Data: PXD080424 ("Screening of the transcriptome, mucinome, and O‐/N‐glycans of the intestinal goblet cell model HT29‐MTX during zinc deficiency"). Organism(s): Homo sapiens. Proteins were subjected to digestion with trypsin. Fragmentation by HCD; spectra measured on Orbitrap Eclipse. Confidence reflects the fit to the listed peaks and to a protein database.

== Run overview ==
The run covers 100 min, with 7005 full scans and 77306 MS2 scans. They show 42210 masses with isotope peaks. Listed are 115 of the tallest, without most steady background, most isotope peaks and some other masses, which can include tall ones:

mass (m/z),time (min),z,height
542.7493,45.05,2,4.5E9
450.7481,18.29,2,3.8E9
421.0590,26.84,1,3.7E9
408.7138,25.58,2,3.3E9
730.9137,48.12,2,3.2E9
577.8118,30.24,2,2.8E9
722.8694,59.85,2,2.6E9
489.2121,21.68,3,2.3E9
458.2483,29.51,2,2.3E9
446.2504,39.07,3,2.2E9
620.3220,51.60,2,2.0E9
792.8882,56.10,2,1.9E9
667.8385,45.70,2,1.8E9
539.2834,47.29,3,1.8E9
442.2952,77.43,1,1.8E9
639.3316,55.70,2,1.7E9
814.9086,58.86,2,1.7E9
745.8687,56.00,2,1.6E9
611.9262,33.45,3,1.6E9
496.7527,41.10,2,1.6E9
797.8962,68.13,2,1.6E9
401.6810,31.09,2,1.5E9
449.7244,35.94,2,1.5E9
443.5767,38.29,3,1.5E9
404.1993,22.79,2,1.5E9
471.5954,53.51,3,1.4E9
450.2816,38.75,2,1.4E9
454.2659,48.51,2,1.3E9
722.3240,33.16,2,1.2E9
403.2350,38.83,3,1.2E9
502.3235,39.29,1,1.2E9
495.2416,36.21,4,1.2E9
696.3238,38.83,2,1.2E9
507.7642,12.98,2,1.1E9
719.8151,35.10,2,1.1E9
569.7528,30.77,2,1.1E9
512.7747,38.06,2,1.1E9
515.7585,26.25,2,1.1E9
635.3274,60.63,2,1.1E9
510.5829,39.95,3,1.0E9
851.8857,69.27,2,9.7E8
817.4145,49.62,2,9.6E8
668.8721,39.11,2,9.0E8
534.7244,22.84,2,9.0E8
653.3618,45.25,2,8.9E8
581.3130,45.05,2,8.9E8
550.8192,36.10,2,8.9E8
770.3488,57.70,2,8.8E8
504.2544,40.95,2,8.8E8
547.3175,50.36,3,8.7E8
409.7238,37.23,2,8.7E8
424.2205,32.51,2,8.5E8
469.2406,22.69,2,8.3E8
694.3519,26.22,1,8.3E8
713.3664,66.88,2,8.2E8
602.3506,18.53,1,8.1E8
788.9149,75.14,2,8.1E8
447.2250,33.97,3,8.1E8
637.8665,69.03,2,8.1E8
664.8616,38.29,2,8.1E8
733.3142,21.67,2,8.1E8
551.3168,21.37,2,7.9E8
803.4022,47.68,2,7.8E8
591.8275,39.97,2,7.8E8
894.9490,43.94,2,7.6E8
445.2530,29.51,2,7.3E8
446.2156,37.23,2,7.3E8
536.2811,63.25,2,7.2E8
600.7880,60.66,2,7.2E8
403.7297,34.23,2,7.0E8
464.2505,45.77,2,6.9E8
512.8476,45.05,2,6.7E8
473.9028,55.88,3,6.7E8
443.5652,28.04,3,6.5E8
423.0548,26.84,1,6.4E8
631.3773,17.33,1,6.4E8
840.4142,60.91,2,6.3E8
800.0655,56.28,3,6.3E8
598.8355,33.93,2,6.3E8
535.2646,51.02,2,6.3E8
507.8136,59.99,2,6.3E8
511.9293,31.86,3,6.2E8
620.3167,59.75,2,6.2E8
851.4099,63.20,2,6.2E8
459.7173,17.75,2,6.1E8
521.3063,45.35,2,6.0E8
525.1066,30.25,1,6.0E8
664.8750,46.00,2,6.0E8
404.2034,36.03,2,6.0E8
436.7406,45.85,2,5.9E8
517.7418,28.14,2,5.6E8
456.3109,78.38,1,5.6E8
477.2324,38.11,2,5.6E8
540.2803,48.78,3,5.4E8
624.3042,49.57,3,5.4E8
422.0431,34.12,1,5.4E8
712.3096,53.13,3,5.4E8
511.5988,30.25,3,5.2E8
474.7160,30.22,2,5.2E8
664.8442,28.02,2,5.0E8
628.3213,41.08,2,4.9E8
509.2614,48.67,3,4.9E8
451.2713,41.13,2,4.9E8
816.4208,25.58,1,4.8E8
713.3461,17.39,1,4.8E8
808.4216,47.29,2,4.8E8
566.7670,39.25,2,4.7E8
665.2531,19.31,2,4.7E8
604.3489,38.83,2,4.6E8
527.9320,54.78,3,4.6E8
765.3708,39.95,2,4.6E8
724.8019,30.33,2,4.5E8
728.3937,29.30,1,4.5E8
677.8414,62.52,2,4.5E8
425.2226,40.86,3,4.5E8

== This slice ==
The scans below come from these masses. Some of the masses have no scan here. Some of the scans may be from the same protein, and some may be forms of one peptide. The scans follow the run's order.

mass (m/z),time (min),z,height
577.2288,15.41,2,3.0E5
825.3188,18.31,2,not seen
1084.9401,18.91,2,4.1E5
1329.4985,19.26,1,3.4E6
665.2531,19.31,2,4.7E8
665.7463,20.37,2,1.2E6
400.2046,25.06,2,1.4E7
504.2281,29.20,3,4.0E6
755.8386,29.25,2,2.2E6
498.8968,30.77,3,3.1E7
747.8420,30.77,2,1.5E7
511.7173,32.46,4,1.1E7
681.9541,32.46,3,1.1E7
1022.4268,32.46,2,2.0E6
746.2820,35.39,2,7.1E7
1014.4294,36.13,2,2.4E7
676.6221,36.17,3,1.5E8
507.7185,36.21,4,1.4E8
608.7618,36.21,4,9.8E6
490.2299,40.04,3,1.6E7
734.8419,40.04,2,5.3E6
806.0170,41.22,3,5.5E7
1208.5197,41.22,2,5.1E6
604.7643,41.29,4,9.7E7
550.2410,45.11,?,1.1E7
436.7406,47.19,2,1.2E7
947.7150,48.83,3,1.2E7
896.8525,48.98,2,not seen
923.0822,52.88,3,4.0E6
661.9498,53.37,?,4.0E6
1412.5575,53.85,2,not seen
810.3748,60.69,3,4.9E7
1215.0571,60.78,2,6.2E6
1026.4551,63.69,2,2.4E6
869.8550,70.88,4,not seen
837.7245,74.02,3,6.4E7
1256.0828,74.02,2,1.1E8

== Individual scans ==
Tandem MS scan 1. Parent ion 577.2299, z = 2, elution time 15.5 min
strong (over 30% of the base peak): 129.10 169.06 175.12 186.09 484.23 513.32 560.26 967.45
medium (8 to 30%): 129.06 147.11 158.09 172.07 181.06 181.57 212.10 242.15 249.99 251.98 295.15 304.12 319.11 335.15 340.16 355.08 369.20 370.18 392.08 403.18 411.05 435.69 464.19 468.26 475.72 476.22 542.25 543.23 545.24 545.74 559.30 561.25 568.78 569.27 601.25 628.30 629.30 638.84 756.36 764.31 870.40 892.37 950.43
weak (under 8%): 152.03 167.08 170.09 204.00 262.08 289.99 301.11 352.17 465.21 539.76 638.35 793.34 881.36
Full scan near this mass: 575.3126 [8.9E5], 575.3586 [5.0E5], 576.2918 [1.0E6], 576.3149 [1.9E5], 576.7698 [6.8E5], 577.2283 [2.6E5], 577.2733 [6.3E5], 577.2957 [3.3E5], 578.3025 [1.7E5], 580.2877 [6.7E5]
Interpretation: NM[Oxidation]QYHEC[Carbamidomethyl]R
Conf.: near certain
Protein: Mucin-5AC (MUC5AC, P98088)
Fragment assignments:
158.09 → y1-NH3
175.12 → y1
262.08 → b2
335.15 → y2
464.19 → y3
601.25 → y4
764.31 → y5
892.37 → y6

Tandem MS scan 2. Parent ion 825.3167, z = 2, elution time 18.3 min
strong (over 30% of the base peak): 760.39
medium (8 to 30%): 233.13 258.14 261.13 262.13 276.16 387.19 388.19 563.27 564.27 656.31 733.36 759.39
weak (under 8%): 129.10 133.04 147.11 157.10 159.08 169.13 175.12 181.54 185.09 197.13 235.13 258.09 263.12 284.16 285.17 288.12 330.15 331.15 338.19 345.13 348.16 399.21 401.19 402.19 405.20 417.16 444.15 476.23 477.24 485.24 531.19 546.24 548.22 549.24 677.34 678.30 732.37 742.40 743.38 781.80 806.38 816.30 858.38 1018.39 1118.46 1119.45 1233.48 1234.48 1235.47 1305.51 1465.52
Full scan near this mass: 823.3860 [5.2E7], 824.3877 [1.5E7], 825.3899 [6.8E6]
Interpretation: SPC[Carbamidomethyl]ADTC[Carbamidomethyl]SN[Deamidated]QEHSR
Conf.: very likely
Protein: Mucin-5AC (MUC5AC, P98088)
Fragment assignments:
133.04 → C(cam) immonium
157.10 → a2
175.12 → y1
185.09 → b2
399.21 → y3
531.19 → b5
656.31 → y5
781.80 → y13 2+
816.30 → parent-H2O 2+
858.38 → y7
1018.39 → y8
1119.45 → y9
1234.48 → y10
1305.51 → y11
1465.52 → y12

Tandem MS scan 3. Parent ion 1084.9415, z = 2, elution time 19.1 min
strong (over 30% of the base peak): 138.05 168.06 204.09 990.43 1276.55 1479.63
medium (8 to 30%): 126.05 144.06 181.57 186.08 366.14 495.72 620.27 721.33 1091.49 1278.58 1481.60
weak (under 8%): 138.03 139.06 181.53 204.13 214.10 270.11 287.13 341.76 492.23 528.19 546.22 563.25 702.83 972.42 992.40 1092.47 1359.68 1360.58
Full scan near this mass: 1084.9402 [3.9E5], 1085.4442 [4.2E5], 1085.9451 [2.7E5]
Interpretation: N[Glycan:HexNAc2Hex3]ATPGDTGAGC[Carbamidomethyl]QK
Conf.: very likely
Protein: Mucin-5AC (MUC5AC, P98088)
Fragment assignments:
138.05 → HexNAc fragment
139.06 → HexNAc fragment isotope
144.06 → HexNAc fragment
168.06 → HexNAc-2H2O
186.08 → HexNAc-H2O
204.09 → HexNAc
270.11 → b3-NH3
287.13 → b3
366.14 → HexHexNAc
492.23 → y4
495.72 → y10 2+
528.19 → Hex2HexNAc
620.27 → y6
721.33 → y7
972.42 → y10-H2O
990.43 → y10
1091.49 → y11
1276.55 → Y0
1479.63 → Y1

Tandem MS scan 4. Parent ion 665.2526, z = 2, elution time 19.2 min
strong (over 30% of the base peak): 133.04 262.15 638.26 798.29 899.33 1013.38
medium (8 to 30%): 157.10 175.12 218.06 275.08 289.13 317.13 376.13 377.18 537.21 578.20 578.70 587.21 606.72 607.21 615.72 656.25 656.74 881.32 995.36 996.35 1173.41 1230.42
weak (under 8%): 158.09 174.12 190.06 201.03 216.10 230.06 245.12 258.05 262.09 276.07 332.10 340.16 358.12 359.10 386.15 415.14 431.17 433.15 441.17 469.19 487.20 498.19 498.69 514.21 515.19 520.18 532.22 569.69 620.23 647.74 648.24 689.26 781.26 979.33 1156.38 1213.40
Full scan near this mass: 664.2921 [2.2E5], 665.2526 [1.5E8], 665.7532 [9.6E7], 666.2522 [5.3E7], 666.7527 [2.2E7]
Interpretation: VGC[Carbamidomethyl]NTC[Carbamidomethyl]TC[Carbamidomethyl]DSR
Conf.: near certain
Protein: Mucin-5AC (MUC5AC, P98088)
Fragment assignments:
133.04 → C(cam) immonium
157.10 → b2
158.09 → y1-NH3
175.12 → y1
190.06 → int. GC[Carbamidomethyl]-CO
216.10 → int. NT
218.06 → int. GC[Carbamidomethyl]
245.12 → y2-NH3
262.15 → y2
275.08 → int. C[Carbamidomethyl]N
289.13 → a3
317.13 → b3
332.10 → int. GC[Carbamidomethyl]N
358.12 → int. C[Carbamidomethyl]NT-H2O
376.13 → int. C[Carbamidomethyl]NT
377.18 → y3
431.17 → b4
433.15 → int. GC[Carbamidomethyl]NT
441.17 → y7-H2O 2+
498.19 → y8-H2O 2+
514.21 → b5-H2O
515.19 → b5-NH3
520.18 → y4-NH3
532.22 → b5
537.21 → y4
578.20 → y9-H2O 2+
578.70 → y9-NH3 2+
587.21 → y9 2+
606.72 → y10-H2O 2+
607.21 → y10-NH3 2+
615.72 → y10 2+
638.26 → y5
656.25 → parent-H2O 2+
656.74 → parent-NH3 2+
781.26 → y6-NH3
798.29 → y6
881.32 → y7-H2O
899.33 → y7
995.36 → y8-H2O
996.35 → y8-NH3
1013.38 → y8
1156.38 → y9-NH3
1173.41 → y9
1213.40 → y10-NH3
1230.42 → y10

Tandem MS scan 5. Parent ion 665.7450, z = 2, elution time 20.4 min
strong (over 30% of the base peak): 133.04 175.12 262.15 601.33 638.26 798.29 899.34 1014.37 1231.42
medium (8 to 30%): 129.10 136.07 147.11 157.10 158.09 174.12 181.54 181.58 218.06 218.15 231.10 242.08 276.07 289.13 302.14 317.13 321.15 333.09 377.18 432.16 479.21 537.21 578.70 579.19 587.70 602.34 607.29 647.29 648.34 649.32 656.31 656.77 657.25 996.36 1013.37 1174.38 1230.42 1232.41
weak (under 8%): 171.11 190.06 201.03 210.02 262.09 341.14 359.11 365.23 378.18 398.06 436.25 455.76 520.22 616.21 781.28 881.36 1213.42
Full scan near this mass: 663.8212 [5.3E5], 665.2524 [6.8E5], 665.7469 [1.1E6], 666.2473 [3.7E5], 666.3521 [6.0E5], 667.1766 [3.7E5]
Relative to scan 4, the neutral mass is about 0.98 Da heavier. The peaks in common include scan 4's b3, y1, y2, y3, y4, y5, y6 and y7. Shifted by that mass, divided by the ion's charge: that scan's b4 to 432.16, y8 to 1014.37, y9 to 1174.38, y9 2+ to 587.70, y10 to 1231.42.
Interpretation: VGC[Carbamidomethyl]N[Deamidated]TC[Carbamidomethyl]TC[Carbamidomethyl]DSR
Conf.: near certain
Protein: Mucin-5AC (MUC5AC, P98088)
Fragment assignments:
129.10 → a2
133.04 → C(cam) immonium
157.10 → b2
158.09 → y1-NH3
175.12 → y1
218.06 → int. GC[Carbamidomethyl]
262.15 → y2
276.07 → int. C[Carbamidomethyl]N[Deamidated]
289.13 → a3
317.13 → b3
333.09 → int. GC[Carbamidomethyl]N[Deamidated]
377.18 → y3
432.16 → b4
537.21 → y4
578.70 → y9-H2O 2+
579.19 → y9-NH3 2+
587.70 → y9 2+
616.21 → y10 2+
638.26 → y5
798.29 → y6
899.34 → y7
996.36 → y8-H2O
1014.37 → y8
1174.38 → y9
1213.42 → y10-H2O
1231.42 → y10

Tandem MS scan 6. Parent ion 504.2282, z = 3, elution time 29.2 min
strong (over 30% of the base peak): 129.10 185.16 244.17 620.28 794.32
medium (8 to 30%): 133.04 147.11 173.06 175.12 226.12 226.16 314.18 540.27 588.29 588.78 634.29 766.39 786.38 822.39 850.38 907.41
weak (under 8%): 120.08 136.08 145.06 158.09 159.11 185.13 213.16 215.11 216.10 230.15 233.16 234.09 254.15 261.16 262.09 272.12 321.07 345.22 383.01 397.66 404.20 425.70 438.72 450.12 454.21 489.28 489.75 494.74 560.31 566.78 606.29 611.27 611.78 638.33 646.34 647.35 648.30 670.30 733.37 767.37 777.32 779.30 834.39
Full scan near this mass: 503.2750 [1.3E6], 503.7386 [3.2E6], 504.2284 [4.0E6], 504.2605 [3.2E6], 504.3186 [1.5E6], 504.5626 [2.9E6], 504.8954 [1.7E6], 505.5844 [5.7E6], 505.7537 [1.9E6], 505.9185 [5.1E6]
Interpretation: DGVC[Carbamidomethyl]TKPM[Oxidation]TTC[Carbamidomethyl]PK
Conf.: near certain
Protein: Mucin-5AC (MUC5AC, P98088)
Fragment assignments:
129.10 → y1-H2O
133.04 → C(cam) immonium
145.06 → a2
147.11 → y1
173.06 → b2
226.16 → y2-H2O
244.17 → y2
272.12 → b3
404.20 → y3
425.70 → y7 2+
489.75 → y8 2+
540.27 → y9 2+
588.29 → y5-H2O
606.29 → y5
611.27 → y10-H2O 2+
611.78 → y10-NH3 2+
620.28 → y10 2+
786.38 → y7-CH4SO
850.38 → y7

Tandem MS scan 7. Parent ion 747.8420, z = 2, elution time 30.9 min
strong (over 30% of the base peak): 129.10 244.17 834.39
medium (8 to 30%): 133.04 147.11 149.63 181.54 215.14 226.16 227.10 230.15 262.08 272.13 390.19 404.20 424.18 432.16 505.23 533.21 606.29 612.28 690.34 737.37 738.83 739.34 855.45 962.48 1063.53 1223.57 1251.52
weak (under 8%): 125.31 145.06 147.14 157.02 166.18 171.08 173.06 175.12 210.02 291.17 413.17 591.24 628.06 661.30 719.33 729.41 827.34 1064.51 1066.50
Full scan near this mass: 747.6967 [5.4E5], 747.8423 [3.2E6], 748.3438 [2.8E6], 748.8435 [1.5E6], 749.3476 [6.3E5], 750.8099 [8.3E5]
Compared with scan 6, this peptide measures about 15.99 Da lighter. Recurring here: scan 6's b2, b3, y1, y2, y3 and y5. Shifted by that mass, divided by the ion's charge: scan 6's y7 to 834.39, y10 2+ to 612.28.
Interpretation: DGVC[Carbamidomethyl]TKPMTTC[Carbamidomethyl]PK
Conf.: near certain
Protein: Mucin-5AC (MUC5AC, P98088)
Fragment assignments:
129.10 → y1-H2O
133.04 → C(cam) immonium
145.06 → a2
147.11 → y1
173.06 → b2
226.16 → y2-H2O
230.15 → int. TK
244.17 → y2
272.13 → b3
404.20 → y3
432.16 → b4
533.21 → b5
606.29 → y5
612.28 → y10 2+
661.30 → b6
690.34 → y12 2+
719.33 → y6-H2O
738.83 → parent-H2O 2+
739.34 → parent-NH3 2+
834.39 → y7
962.48 → y8
1063.53 → y9
1223.57 → y10
1251.52 → b11

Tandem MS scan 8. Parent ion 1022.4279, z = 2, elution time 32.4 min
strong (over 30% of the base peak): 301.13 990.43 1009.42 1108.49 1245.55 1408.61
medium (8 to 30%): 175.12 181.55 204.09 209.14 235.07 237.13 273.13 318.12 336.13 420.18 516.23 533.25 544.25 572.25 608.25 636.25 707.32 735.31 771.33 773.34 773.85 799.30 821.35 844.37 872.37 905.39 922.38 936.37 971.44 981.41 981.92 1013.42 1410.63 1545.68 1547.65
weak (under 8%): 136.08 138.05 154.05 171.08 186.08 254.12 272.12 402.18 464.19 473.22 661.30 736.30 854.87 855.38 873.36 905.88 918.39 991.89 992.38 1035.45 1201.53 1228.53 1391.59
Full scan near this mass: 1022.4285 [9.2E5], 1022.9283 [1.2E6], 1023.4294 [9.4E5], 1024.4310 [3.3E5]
Interpretation: SM[Oxidation]TYHYHVSTC[Carbamidomethyl]QPTC[Carbamidomethyl]R
Conf.: near certain
Protein: Mucin-5AC (MUC5AC, P98088)
Fragment assignments:
136.08 → Y immonium
171.08 → b2-CH4SO
175.12 → y1
209.14 → int. HV-CO
235.07 → b2
237.13 → int. HV
272.12 → b3-CH4SO
273.13 → int. YH-CO
301.13 → int. YH
318.12 → b3-H2O
336.13 → b3
402.18 → int. TYH
464.19 → int. YHY
516.23 → y4-NH3
533.25 → y4
572.25 → b5-CH4SO
608.25 → a5
636.25 → b5
661.30 → y5
735.31 → b6-CH4SO
773.34 → y12 2+
799.30 → b6
821.35 → y6
854.87 → y13 2+
872.37 → b7-CH4SO
905.39 → y14 2+
922.38 → y7
936.37 → b7
971.44 → b8-CH4SO
990.43 → parent-CH4SO 2+
992.38 → y8-NH3
1009.42 → y8
1013.42 → parent-H2O 2+
1035.45 → b8
1108.49 → y9
1228.53 → y10-NH3
1245.55 → y10
1391.59 → y11-NH3
1408.61 → y11
1545.68 → y12

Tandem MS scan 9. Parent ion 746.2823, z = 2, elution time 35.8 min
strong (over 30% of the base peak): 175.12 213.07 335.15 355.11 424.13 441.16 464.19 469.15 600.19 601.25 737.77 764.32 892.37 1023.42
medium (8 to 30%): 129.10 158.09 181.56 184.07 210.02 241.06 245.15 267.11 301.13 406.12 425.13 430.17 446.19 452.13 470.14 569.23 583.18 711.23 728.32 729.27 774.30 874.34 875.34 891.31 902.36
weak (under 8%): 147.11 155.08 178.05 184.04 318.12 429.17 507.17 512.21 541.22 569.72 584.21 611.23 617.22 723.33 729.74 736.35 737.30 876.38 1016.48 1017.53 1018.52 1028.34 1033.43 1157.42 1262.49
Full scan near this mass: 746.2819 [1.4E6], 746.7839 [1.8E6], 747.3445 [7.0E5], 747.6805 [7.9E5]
Against scan 1, this peptide measures about 338.10 Da heavier. Shared peaks include scan 1's y1, y2, y3, y4, y5 and y6. Moved by the same mass: that scan's b2 to 600.19 (b5 here).
Interpretation: C[Carbamidomethyl]PN[Ammonia-loss]NMQYHEC[Carbamidomethyl]R
Conf.: likely
Protein: Mucin-5AC (MUC5AC, P98088), if the peptide is right
Fragment assignments:
158.09 → y1-NH3
175.12 → y1
267.11 → int. HE
301.13 → int. YH
318.12 → y2-NH3
335.15 → y2
355.11 → b3
430.17 → int. YHE
441.16 → a4
446.19 → y3-H2O
452.13 → b4-NH3
464.19 → y3
469.15 → b4
512.21 → y7 2+
569.23 → y8 2+
600.19 → b5
601.25 → y4
711.23 → b6-NH3
737.77 → parent-NH3 2+
764.32 → y5
875.34 → y6-NH3
891.31 → b7
892.37 → y6
1023.42 → y7
1157.42 → b9

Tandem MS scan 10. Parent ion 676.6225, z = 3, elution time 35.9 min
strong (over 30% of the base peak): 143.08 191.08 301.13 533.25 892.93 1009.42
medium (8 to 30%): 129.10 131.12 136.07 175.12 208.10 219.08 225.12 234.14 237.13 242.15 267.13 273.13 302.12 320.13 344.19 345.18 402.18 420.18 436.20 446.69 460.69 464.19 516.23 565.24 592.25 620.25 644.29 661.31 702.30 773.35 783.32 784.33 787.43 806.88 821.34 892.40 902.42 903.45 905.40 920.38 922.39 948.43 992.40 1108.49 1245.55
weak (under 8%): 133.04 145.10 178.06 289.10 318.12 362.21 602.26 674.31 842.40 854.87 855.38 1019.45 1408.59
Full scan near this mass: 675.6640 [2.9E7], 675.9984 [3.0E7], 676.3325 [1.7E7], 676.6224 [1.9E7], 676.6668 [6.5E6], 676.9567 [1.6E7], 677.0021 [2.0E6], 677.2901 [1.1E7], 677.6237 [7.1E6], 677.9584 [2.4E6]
Against scan 8, the neutral mass is about 16.00 Da lighter. Recurring here: scan 8's y7, y8, y9, y10, y11, y12 2+, y13 2+ and y14 2+. Shifted by that mass: scan 8's b2 to 219.08, b3 to 320.13, b5 to 620.25, b6 to 783.32, b7 to 920.38.
Interpretation: SMTYHYHVSTC[Carbamidomethyl]QPTC[Carbamidomethyl]R
Conf.: near certain
Protein: Mucin-5AC (MUC5AC, P98088)
Fragment assignments:
133.04 → C(cam) immonium
136.07 → Y immonium
175.12 → y1
191.08 → a2
219.08 → b2
267.13 → y4 2+
273.13 → int. YH-CO
289.10 → int. C[Carbamidomethyl]Q
301.13 → int. YH
302.12 → b3-H2O
318.12 → y2-NH3
320.13 → b3
402.18 → int. TYH
436.20 → y3
460.69 → b7 2+
464.19 → int. YHY
516.23 → y4-NH3
533.25 → y4
565.24 → int. TYHY
592.25 → a5
620.25 → b5
644.29 → y5-NH3
661.31 → y5
773.35 → y12 2+
783.32 → b6
821.34 → y6
854.87 → y13 2+
905.40 → y14 2+
920.38 → b7
922.39 → y7
992.40 → y8-NH3
1009.42 → y8
1019.45 → b8
1108.49 → y9
1245.55 → y10
1408.59 → y11

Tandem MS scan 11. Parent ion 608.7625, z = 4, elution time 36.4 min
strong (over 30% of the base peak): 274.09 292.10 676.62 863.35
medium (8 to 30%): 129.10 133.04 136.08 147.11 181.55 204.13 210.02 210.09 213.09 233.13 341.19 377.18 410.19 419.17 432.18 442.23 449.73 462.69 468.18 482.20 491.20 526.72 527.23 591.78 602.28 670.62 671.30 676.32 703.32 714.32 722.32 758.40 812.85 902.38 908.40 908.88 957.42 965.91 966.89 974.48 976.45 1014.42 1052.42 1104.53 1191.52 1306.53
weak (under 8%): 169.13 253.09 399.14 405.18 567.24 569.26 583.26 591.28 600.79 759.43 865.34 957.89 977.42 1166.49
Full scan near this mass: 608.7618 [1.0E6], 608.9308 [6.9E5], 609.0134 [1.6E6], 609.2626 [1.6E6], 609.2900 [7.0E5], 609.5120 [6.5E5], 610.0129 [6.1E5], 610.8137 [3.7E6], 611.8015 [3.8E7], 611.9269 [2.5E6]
Interpretation: GSM[Oxidation]IPN[Deamidated]GESVHDSGAIC[Carbamidomethyl]TC[Carbamidomethyl]THGK
Conf.: very likely
Protein: Mucin-5AC (MUC5AC, P98088)
Fragment assignments:
129.10 → y1-H2O
133.04 → C(cam) immonium
147.11 → y1
204.13 → y2
213.09 → int. PN[Deamidated]
253.09 → int. HD
274.09 → b3-H2O
292.10 → b3
341.19 → y3
377.18 → a4
399.14 → int. C[Carbamidomethyl]TH
405.18 → b4
432.18 → y7 2+
602.28 → y5
676.62 → y19 3+
703.32 → y6
714.32 → y20 3+
722.32 → y13 2+
863.35 → y7
908.40 → y17 2+
965.91 → y18 2+
976.45 → y8
1014.42 → y19 2+
1191.52 → y11
1306.53 → y12

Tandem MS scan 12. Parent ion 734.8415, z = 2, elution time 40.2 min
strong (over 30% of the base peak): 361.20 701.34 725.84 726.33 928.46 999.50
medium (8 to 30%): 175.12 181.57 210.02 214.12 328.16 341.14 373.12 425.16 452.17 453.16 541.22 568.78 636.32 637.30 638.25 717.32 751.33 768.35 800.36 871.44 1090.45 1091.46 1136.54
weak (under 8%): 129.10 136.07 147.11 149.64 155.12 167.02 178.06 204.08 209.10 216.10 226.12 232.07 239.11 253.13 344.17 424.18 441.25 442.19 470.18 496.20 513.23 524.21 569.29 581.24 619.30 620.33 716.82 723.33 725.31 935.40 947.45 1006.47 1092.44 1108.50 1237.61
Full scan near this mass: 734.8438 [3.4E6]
Interpretation: QCTHAGGLPQDWR
Conf.: near certain
Protein: Mucin-5AC (MUC5AC, P98088)
Fragment assignments:
175.12 → y1
204.08 → a2
209.10 → int. HA
226.12 → int. PQ
232.07 → b2
239.11 → int. TH
341.14 → int. PQD
344.17 → y2-NH3
361.20 → y2
442.19 → a4
452.17 → b4-H2O
453.16 → b4-NH3
470.18 → b4
541.22 → b5
568.78 → y10 2+
619.30 → y11 2+
701.34 → y5
725.84 → parent-H2O 2+
726.33 → parent-NH3 2+
751.33 → b8-NH3
768.35 → b8
871.44 → y7
928.46 → y8
999.50 → y9
1090.45 → b11-H2O
1091.46 → b11-NH3
1108.50 → b11
1136.54 → y10
1237.61 → y11

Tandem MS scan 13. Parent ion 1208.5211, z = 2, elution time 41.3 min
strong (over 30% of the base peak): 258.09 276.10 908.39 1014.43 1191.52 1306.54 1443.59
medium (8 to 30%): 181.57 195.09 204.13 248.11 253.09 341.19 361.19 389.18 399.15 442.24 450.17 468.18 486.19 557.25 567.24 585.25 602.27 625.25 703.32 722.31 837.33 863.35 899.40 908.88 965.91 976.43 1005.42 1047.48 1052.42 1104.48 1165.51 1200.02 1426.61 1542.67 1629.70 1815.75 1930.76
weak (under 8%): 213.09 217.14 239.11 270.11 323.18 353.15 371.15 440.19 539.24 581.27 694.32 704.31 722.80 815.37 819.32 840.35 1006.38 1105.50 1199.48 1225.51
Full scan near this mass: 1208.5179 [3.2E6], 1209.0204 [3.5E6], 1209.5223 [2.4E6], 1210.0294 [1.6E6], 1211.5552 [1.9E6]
Relative to scan 11, the neutral mass is about 15.99 Da lighter. Recurring here: that scan's y7, y8, y11, y12, y13 2+, y17 2+, y18 2+ and y19 2+. Moved by the same mass: scan 11's b3 to 276.10, b4 to 389.18.
Interpretation: GSMIPN[Deamidated]GESVHDSGAIC[Carbamidomethyl]TC[Carbamidomethyl]THGK
Conf.: near certain
Protein: Mucin-5AC (MUC5AC, P98088)
Fragment assignments:
195.09 → int. HG
204.13 → y2
239.11 → int. TH
248.11 → a3
253.09 → int. HD
258.09 → b3-H2O
270.11 → int. PN[Deamidated]G
276.10 → b3
323.18 → y3-H2O
341.19 → y3
361.19 → a4
389.18 → b4
399.15 → int. PN[Deamidated]GE
442.24 → y4
585.25 → y5-NH3
602.27 → y5
703.32 → y6
722.31 → y13 2+
815.37 → y15 2+
863.35 → y7
899.40 → y17-H2O 2+
908.39 → y17 2+
965.91 → y18 2+
976.43 → y8
1005.42 → y19-H2O 2+
1014.43 → y19 2+
1047.48 → y9
1104.48 → y10
1191.52 → y11
1200.02 → parent-NH3 2+
1225.51 → b12
1306.54 → y12
1426.61 → y13-NH3
1443.59 → y13
1542.67 → y14
1629.70 → y15
1815.75 → y17

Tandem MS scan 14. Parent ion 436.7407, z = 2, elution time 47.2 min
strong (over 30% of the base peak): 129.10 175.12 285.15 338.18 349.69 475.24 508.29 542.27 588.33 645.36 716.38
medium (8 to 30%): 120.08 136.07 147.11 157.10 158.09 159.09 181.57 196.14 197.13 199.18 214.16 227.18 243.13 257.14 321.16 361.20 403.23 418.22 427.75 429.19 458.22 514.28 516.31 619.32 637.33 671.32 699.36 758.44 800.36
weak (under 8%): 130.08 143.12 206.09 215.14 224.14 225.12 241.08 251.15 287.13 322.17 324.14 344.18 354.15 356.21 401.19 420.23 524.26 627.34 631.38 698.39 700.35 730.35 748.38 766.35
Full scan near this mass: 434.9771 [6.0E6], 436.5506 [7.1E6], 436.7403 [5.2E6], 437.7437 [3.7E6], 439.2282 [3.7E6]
Interpretation: GVQLGGWR
Conf.: near certain
Protein: Mucin-5AC (MUC5AC, P98088)
Fragment assignments:
129.10 → a2
157.10 → b2
158.09 → y1-NH3
159.09 → W immonium
175.12 → y1
344.18 → y2-NH3
361.20 → y2
401.19 → y3-NH3
418.22 → y3
458.22 → y4-NH3
475.24 → y4
588.33 → y5
699.36 → y6-NH3
716.38 → y6

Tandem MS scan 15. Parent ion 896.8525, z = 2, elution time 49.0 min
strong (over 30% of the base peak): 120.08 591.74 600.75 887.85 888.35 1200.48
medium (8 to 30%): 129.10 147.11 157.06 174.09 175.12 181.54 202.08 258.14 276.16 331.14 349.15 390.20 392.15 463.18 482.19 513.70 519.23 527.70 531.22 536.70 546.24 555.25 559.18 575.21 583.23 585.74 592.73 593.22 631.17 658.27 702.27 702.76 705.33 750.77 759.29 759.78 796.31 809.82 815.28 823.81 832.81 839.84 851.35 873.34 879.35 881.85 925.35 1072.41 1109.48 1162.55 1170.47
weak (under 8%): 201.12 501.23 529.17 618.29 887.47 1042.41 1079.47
Interpretation: NSFEDPC[Carbamidomethyl]SLSVENEK and a calcium ion in place of two protons (+37.947 Da), position not fixed by the fragments
Conf.: very likely
Protein: Mucin-5AC (MUC5AC, P98088)
Fragment assignments:
120.08 → F immonium
129.10 → y1-H2O
147.11 → y1
174.09 → a2
201.12 → int. SL
202.08 → b2
258.14 → y2-H2O
276.16 → y2
331.14 → b3-H2O
349.15 → b3
390.20 → y3
392.15 → int. FED
575.21 → b5-H2O
591.74 → y10-H2O 2+
593.22 → b5
600.75 → y10 2+
658.27 → y11 2+
796.31 → y13 2+
839.84 → y14 2+
887.85 → parent-H2O 2+
888.35 → parent-NH3 2+
1200.48 → y10

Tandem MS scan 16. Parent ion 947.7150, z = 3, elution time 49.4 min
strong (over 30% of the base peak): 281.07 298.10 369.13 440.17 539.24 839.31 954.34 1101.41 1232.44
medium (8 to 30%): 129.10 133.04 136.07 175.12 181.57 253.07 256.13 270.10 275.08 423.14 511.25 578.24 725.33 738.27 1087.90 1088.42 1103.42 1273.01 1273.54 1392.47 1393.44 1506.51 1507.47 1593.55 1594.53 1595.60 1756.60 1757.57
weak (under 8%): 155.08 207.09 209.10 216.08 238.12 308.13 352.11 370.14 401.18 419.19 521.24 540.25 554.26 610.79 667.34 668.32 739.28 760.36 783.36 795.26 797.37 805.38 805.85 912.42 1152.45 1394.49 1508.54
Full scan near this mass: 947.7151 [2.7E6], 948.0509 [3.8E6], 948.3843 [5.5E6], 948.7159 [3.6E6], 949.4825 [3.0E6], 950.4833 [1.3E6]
Interpretation: C[Carbamidomethyl]HAAVKPGTYYSNC[Carbamidomethyl]MFDTC[Carbamidomethyl]NC[Carbamidomethyl]ER
Conf.: near certain
Protein: Mucin-5AC (MUC5AC, P98088)
Fragment assignments:
133.04 → a1
136.07 → Y immonium
155.08 → int. PG
175.12 → y1
209.10 → int. HA
238.12 → int. PGT-H2O
256.13 → int. PGT
270.10 → a2
275.08 → int. NC[Carbamidomethyl]
298.10 → b2
369.13 → b3
419.19 → int. PGTY
440.17 → b4
511.25 → a5
521.24 → b5-H2O
539.24 → b5
578.24 → y4
667.34 → b6
668.32 → b12 2+
725.33 → b13 2+
738.27 → y5
839.31 → y6
954.34 → y7
1087.90 → y17 2+
1101.41 → y8
1232.44 → y9
1392.47 → y10
1506.51 → y11
1593.55 → y12
1756.60 → y13

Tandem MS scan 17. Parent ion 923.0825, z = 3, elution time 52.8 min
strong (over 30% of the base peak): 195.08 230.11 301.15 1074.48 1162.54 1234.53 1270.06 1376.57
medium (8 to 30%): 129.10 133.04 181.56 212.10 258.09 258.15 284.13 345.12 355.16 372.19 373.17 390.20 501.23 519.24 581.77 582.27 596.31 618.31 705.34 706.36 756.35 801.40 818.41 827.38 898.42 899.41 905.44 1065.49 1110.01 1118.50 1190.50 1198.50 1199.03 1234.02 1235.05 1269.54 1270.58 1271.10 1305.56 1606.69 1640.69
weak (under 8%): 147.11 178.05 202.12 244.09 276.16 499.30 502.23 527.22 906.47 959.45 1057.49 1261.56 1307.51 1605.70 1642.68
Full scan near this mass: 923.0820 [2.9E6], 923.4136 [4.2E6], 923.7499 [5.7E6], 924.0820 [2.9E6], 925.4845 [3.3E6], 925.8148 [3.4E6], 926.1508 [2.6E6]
Compared with scan 15, this peptide measures about 974.54 Da heavier. Shared peaks include scan 15's y1, y2 and y3.
Interpretation: TQAAC[Carbamidomethyl]PNIRN[Deamidated]SFEDPC[Carbamidomethyl]SLSVENEK
Conf.: toss-up
Lower-ranked matches: TQAAC[Carbamidomethyl]PN[Deamidated]IRNSFEDPC[Carbamidomethyl]SLSVENEK - long shot
Protein: Mucin-5AC (MUC5AC, P98088)
Fragment assignments, assuming the first:
129.10 → y1-H2O
133.04 → C(cam) immonium
147.11 → y1
202.12 → a2
212.10 → b2-H2O
230.11 → b2
244.09 → int. EN
258.09 → int. C[Carbamidomethyl]P
258.15 → y2-H2O
276.16 → y2
284.13 → b3-NH3
301.15 → b3
345.12 → int. PC[Carbamidomethyl]S
355.16 → b4-NH3
372.19 → b4
373.17 → y3-NH3
390.20 → y3
501.23 → y4-H2O
519.24 → y4
581.77 → y10 2+
582.27 → y10 2+ isotope
596.31 → int. PNIRN[Deamidated]
618.31 → y5
705.34 → y6
801.40 → y7-NH3
818.41 → y7
1065.49 → y9
1110.01 → y19-NH3 2+
1118.50 → y19 2+
1162.54 → y10
1234.02 → y21 2+
1605.70 → b14
1606.69 → b14 isotope
1640.69 → y14

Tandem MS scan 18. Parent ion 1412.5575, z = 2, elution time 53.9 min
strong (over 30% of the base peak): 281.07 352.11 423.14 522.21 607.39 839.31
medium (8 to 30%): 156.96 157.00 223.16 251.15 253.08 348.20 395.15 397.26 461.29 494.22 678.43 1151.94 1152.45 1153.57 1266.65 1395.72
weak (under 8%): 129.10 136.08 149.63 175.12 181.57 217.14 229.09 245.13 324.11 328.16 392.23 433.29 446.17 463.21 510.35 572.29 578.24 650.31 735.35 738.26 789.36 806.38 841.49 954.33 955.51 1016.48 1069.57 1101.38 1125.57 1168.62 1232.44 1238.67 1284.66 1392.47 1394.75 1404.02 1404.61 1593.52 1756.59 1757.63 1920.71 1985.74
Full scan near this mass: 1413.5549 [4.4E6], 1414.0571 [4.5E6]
Relative to scan 16, this peptide measures about 17.02 Da lighter. Shared peaks include that scan's y1, y4, y5, y6, y7, y9, y10 and y13. Shifted by that mass: scan 16's b2 to 281.07, b3 to 352.11, b4 to 423.14, b5 to 522.21, b6 to 650.31.
Interpretation: C[Pyro-carbamidomethyl]HAAVKPGTYYSNC[Carbamidomethyl]MFDTC[Carbamidomethyl]NC[Carbamidomethyl]ER
Conf.: likely
Protein: Mucin-5AC (MUC5AC, P98088), if the peptide is right
Fragment assignments:
136.08 → Y immonium
175.12 → y1
253.08 → a2
281.07 → b2
324.11 → a3
352.11 → b3
395.15 → a4
423.14 → b4
494.22 → a5
522.21 → b5
578.24 → y4
650.31 → b6
738.26 → y5
839.31 → y6
954.33 → y7
1151.94 → y18 2+
1232.44 → y9
1392.47 → y10
1404.02 → parent-NH3 2+
1756.59 → y13

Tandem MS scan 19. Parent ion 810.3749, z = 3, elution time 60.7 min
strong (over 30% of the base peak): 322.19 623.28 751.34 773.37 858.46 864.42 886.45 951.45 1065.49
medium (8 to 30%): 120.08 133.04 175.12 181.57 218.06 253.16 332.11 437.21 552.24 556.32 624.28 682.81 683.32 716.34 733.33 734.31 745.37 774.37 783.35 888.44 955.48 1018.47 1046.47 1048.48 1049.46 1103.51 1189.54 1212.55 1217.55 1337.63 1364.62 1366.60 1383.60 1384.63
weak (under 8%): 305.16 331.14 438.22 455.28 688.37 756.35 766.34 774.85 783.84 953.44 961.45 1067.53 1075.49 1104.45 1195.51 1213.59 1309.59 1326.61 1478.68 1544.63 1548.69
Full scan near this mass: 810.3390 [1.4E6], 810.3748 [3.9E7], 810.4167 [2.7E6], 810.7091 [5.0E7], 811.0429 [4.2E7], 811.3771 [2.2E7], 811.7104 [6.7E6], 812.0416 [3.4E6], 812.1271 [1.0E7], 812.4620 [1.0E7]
Interpretation: LRGQTC[Carbamidomethyl]GLC[Carbamidomethyl]GNFNSIQADDFR
Conf.: near certain
Protein: Mucin-5AC (MUC5AC, P98088)
Fragment assignments:
120.08 → F immonium
133.04 → C(cam) immonium
175.12 → y1
218.06 → int. C[Carbamidomethyl]G
253.16 → b2-NH3
305.16 → y2-NH3
322.19 → y2
331.14 → int. C[Carbamidomethyl]GL
437.21 → y3
455.28 → b4
552.24 → y4
556.32 → b5
623.28 → y5
682.81 → b12 2+
683.32 → y12-H2O 2+
716.34 → b6
733.33 → y6-H2O
734.31 → y6-NH3
751.34 → y6
756.35 → b7-NH3
773.37 → b7
774.85 → b14-NH3 2+
783.35 → b14 2+
858.46 → a8
864.42 → y7
886.45 → b8
951.45 → y8
1046.47 → b9
1048.48 → y9-NH3
1065.49 → y9
1103.51 → b10
1212.55 → y10
1217.55 → b11
1309.59 → y11-NH3
1326.61 → y11
1364.62 → b12
1366.60 → y12-NH3
1478.68 → b13
1548.69 → b14-NH3

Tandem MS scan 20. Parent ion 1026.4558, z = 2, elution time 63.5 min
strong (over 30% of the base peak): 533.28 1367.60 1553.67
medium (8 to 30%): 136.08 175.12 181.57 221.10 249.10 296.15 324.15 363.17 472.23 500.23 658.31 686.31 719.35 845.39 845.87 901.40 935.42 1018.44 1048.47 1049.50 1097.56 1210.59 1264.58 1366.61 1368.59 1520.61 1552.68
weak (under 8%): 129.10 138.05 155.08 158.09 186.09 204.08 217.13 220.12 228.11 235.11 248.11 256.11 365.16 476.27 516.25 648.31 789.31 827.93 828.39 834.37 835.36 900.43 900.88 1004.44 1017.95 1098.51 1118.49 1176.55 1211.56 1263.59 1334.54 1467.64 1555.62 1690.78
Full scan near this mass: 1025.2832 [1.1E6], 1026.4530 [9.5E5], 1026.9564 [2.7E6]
Interpretation: YAQHWCSQLTDADGPFGR
Conf.: near certain
Protein: Mucin-5AC (MUC5AC, P98088)
Fragment assignments:
136.08 → Y immonium
155.08 → int. GP
158.09 → y1-NH3
175.12 → y1
235.11 → b2
296.15 → int. HW-CO
324.15 → int. HW
363.17 → b3
476.27 → y4
500.23 → b4
516.25 → y5-NH3
533.28 → y5
648.31 → y6
658.31 → a5
686.31 → b5
719.35 → y7
789.31 → b6
834.37 → y8
845.39 → y15 2+
900.88 → y16-NH3 2+
935.42 → y9
1017.95 → parent-NH3 2+
1263.59 → y12
1366.61 → y13
1367.60 → y13 isotope
1552.68 → y14
1553.67 → y14 isotope

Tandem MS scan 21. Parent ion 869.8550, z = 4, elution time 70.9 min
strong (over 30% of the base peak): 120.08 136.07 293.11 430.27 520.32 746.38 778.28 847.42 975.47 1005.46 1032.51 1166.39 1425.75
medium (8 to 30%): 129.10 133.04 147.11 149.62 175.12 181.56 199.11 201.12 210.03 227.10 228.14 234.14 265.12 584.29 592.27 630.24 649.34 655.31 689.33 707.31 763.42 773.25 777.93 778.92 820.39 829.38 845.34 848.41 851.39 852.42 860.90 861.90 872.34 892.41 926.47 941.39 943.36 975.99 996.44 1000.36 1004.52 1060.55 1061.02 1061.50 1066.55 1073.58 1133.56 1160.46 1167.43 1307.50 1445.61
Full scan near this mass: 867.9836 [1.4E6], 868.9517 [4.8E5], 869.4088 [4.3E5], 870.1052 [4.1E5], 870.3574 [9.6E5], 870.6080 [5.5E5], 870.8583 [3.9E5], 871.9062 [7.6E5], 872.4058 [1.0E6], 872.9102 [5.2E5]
Interpretation: AC[Carbamidomethyl]EDHC[Carbamidomethyl]VAGC[Carbamidomethyl]FC[Carbamidomethyl]PEGTVLDDIGQTGC[Carbamidomethyl]VPVSK with a calcium ion in place of two protons (+37.947 Da); the site is not settled
Conf.: toss-up
Protein: Mucin-5AC (MUC5AC, P98088), if the peptide is right
Fragment assignments:
120.08 → F immonium
129.10 → y1-H2O
133.04 → C(cam) immonium
147.11 → y1
228.14 → int. VAG
234.14 → y2
430.27 → y4
707.31 → y13 2+
746.38 → y7
773.25 → b6
847.42 → y8
892.41 → y17 2+
943.36 → b8
975.47 → y9
996.44 → y19-H2O 2+
1000.36 → b9
1005.46 → y19 2+
1032.51 → y10
1166.39 → b20 2+

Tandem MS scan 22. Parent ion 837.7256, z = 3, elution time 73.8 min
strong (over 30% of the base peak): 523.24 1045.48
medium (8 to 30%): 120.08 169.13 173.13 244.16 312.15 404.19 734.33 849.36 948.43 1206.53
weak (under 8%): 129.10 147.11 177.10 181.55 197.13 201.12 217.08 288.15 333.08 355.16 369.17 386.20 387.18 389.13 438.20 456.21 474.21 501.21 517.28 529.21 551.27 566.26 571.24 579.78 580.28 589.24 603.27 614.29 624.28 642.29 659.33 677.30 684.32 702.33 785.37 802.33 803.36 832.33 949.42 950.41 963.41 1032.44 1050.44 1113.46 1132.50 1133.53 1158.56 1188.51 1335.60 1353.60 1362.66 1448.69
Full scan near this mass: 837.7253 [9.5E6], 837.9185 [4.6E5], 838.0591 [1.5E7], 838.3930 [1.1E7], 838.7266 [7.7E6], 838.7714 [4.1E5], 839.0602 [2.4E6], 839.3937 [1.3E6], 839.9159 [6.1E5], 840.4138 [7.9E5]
Interpretation: SLSEGDITC[Carbamidomethyl]SVGFIPVDGC[Carbamidomethyl]IC[Carbamidomethyl]PK
Conf.: near certain
Protein: Mucin-5AC (MUC5AC, P98088)
Fragment assignments:
120.08 → F immonium
129.10 → y1-H2O
147.11 → y1
173.13 → a2
201.12 → b2
217.08 → int. SE
244.16 → y2
288.15 → b3
312.15 → int. PVD
333.08 → int. DGC[Carbamidomethyl]
369.17 → int. PVDG
389.13 → int. SEGD
404.19 → y3
456.21 → b5-H2O
474.21 → b5
517.28 → y4
523.24 → y9 2+
529.21 → int. PVDGC[Carbamidomethyl]
571.24 → b6-H2O
579.78 → y10 2+
580.28 → y10 2+ isotope
589.24 → b6
642.29 → int. PVDGC[Carbamidomethyl]I
677.30 → y5
684.32 → b7-H2O
702.33 → b7
734.33 → y6
785.37 → b8-H2O
832.33 → y7-NH3
849.36 → y7
948.43 → y8
963.41 → b9
1032.44 → b10-H2O
1045.48 → y9
1050.44 → b10
1158.56 → y10
1188.51 → b12-H2O
1206.53 → b12
1335.60 → b13-H2O
1353.60 → b13
1362.66 → y12
1448.69 → b14-H2O

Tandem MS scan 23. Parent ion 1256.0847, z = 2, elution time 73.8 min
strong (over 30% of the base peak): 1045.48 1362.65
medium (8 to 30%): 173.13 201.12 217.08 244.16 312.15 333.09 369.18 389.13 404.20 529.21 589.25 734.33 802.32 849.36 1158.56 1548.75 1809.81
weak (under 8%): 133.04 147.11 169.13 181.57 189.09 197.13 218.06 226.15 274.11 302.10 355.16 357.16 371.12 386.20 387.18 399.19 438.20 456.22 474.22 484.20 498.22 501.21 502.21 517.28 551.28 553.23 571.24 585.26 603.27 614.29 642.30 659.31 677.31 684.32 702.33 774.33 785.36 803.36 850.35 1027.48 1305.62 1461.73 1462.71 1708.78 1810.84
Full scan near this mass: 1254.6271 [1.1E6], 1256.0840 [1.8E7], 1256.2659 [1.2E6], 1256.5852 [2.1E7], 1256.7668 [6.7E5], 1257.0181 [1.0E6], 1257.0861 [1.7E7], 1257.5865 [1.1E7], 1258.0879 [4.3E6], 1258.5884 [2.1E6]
The same neutral mass as scan 22, in a different charge state and at about the same time. Recurring here: that scan's y3, y4, y5, y6, y7, y9, y10 and y12.
Interpretation: SLSEGDITC[Carbamidomethyl]SVGFIPVDGC[Carbamidomethyl]IC[Carbamidomethyl]PK
Conf.: near certain
Protein: Mucin-5AC (MUC5AC, P98088)
Fragment assignments:
133.04 → C(cam) immonium
147.11 → y1
169.13 → int. PV-CO
173.13 → a2
189.09 → int. SE-CO
197.13 → int. PV
201.12 → b2
217.08 → int. SE
218.06 → int. GC[Carbamidomethyl]
226.15 → y2-H2O
244.16 → y2
302.10 → int. EGD
312.15 → int. PVD
333.09 → int. DGC[Carbamidomethyl]
369.18 → int. PVDG
389.13 → int. SEGD
399.19 → b4-H2O
404.20 → y3
474.22 → b5
517.28 → y4
529.21 → int. PVDGC[Carbamidomethyl]
571.24 → b6-H2O
589.25 → b6
677.31 → y5
684.32 → b7-H2O
702.33 → b7
734.33 → y6
785.36 → b8-H2O
849.36 → y7
1027.48 → y9-H2O
1045.48 → y9
1158.56 → y10
1305.62 → y11
1362.65 → y12
1461.73 → y13
1548.75 → y14
1708.78 → y15
1809.81 → y16

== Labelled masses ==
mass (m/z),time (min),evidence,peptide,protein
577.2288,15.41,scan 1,NM[Oxidation]QYHEC[Carbamidomethyl]R,MUC5AC
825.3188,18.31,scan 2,SPC[Carbamidomethyl]ADTC[Carbamidomethyl]SN[Deamidated]QEHSR,MUC5AC
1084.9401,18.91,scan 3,N[Glycan:HexNAc2Hex3]ATPGDTGAGC[Carbamidomethyl]QK,MUC5AC
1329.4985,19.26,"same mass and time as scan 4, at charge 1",VGC[Carbamidomethyl]NTC[Carbamidomethyl]TC[Carbamidomethyl]DSR,MUC5AC
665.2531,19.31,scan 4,VGC[Carbamidomethyl]NTC[Carbamidomethyl]TC[Carbamidomethyl]DSR,MUC5AC
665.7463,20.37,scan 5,VGC[Carbamidomethyl]N[Deamidated]TC[Carbamidomethyl]TC[Carbamidomethyl]DSR,MUC5AC
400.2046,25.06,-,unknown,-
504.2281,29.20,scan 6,DGVC[Carbamidomethyl]TKPM[Oxidation]TTC[Carbamidomethyl]PK,MUC5AC
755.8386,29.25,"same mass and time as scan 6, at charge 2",DGVC[Carbamidomethyl]TKPM[Oxidation]TTC[Carbamidomethyl]PK,MUC5AC
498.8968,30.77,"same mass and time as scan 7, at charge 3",DGVC[Carbamidomethyl]TKPMTTC[Carbamidomethyl]PK,MUC5AC
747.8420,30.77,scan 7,DGVC[Carbamidomethyl]TKPMTTC[Carbamidomethyl]PK,MUC5AC
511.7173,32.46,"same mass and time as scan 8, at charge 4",SM[Oxidation]TYHYHVSTC[Carbamidomethyl]QPTC[Carbamidomethyl]R,MUC5AC
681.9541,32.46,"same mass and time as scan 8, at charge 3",SM[Oxidation]TYHYHVSTC[Carbamidomethyl]QPTC[Carbamidomethyl]R,MUC5AC
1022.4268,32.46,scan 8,SM[Oxidation]TYHYHVSTC[Carbamidomethyl]QPTC[Carbamidomethyl]R,MUC5AC
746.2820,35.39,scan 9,C[Carbamidomethyl]PN[Ammonia-loss]NMQYHEC[Carbamidomethyl]R (uncertain),"MUC5AC, if the peptide is right"
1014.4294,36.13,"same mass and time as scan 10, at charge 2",SMTYHYHVSTC[Carbamidomethyl]QPTC[Carbamidomethyl]R,MUC5AC
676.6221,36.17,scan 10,SMTYHYHVSTC[Carbamidomethyl]QPTC[Carbamidomethyl]R,MUC5AC
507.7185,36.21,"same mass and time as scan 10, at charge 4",SMTYHYHVSTC[Carbamidomethyl]QPTC[Carbamidomethyl]R,MUC5AC
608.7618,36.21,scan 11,GSM[Oxidation]IPN[Deamidated]GESVHDSGAIC[Carbamidomethyl]TC[Carbamidomethyl]THGK,MUC5AC
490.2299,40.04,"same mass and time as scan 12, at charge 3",QCTHAGGLPQDWR,MUC5AC
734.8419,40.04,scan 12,QCTHAGGLPQDWR,MUC5AC
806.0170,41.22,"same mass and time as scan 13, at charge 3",GSMIPN[Deamidated]GESVHDSGAIC[Carbamidomethyl]TC[Carbamidomethyl]THGK,MUC5AC
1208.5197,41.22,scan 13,GSMIPN[Deamidated]GESVHDSGAIC[Carbamidomethyl]TC[Carbamidomethyl]THGK,MUC5AC
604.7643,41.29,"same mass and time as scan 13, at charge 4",GSMIPN[Deamidated]GESVHDSGAIC[Carbamidomethyl]TC[Carbamidomethyl]THGK,MUC5AC
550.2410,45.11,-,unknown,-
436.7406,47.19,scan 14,GVQLGGWR,MUC5AC
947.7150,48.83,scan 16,C[Carbamidomethyl]HAAVKPGTYYSNC[Carbamidomethyl]MFDTC[Carbamidomethyl]NC[Carbamidomethyl]ER,MUC5AC
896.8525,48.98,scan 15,"NSFEDPC[Carbamidomethyl]SLSVENEK plus a calcium ion in place of two protons (+37.947 Da), site not determined",MUC5AC
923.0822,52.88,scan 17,TQAAC[Carbamidomethyl]PNIRN[Deamidated]SFEDPC[Carbamidomethyl]SLSVENEK (site uncertain),MUC5AC
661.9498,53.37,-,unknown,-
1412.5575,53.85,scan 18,C[Pyro-carbamidomethyl]HAAVKPGTYYSNC[Carbamidomethyl]MFDTC[Carbamidomethyl]NC[Carbamidomethyl]ER (uncertain),"MUC5AC, if the peptide is right"
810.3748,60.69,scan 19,LRGQTC[Carbamidomethyl]GLC[Carbamidomethyl]GNFNSIQADDFR,MUC5AC
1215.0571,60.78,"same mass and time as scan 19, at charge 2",LRGQTC[Carbamidomethyl]GLC[Carbamidomethyl]GNFNSIQADDFR,MUC5AC
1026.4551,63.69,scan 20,YAQHWCSQLTDADGPFGR,MUC5AC
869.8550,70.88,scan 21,"AC[Carbamidomethyl]EDHC[Carbamidomethyl]VAGC[Carbamidomethyl]FC[Carbamidomethyl]PEGTVLDDIGQTGC[Carbamidomethyl]VPVSK and a calcium ion in place of two protons (+37.947 Da), position not fixed by the fragments (only a guess)","MUC5AC, if the peptide is right"
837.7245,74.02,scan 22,SLSEGDITC[Carbamidomethyl]SVGFIPVDGC[Carbamidomethyl]IC[Carbamidomethyl]PK,MUC5AC
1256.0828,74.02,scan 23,SLSEGDITC[Carbamidomethyl]SVGFIPVDGC[Carbamidomethyl]IC[Carbamidomethyl]PK,MUC5AC

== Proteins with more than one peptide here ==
- Scans 1, 2, 3, 4, 5, 6, 7, 8, 10, 11, 12, 13, 14, 15, 16, 17, 19, 20, 22 and 23: 15 peptides of Mucin-5AC (MUC5AC, P98088). These scans cover residues 317-329, 341-362, 563-583, 602-666, 686-745, 767-789, 813-825 and 880-890 of its 5654 residues. Scans 9, 18 and 21 may belong here too.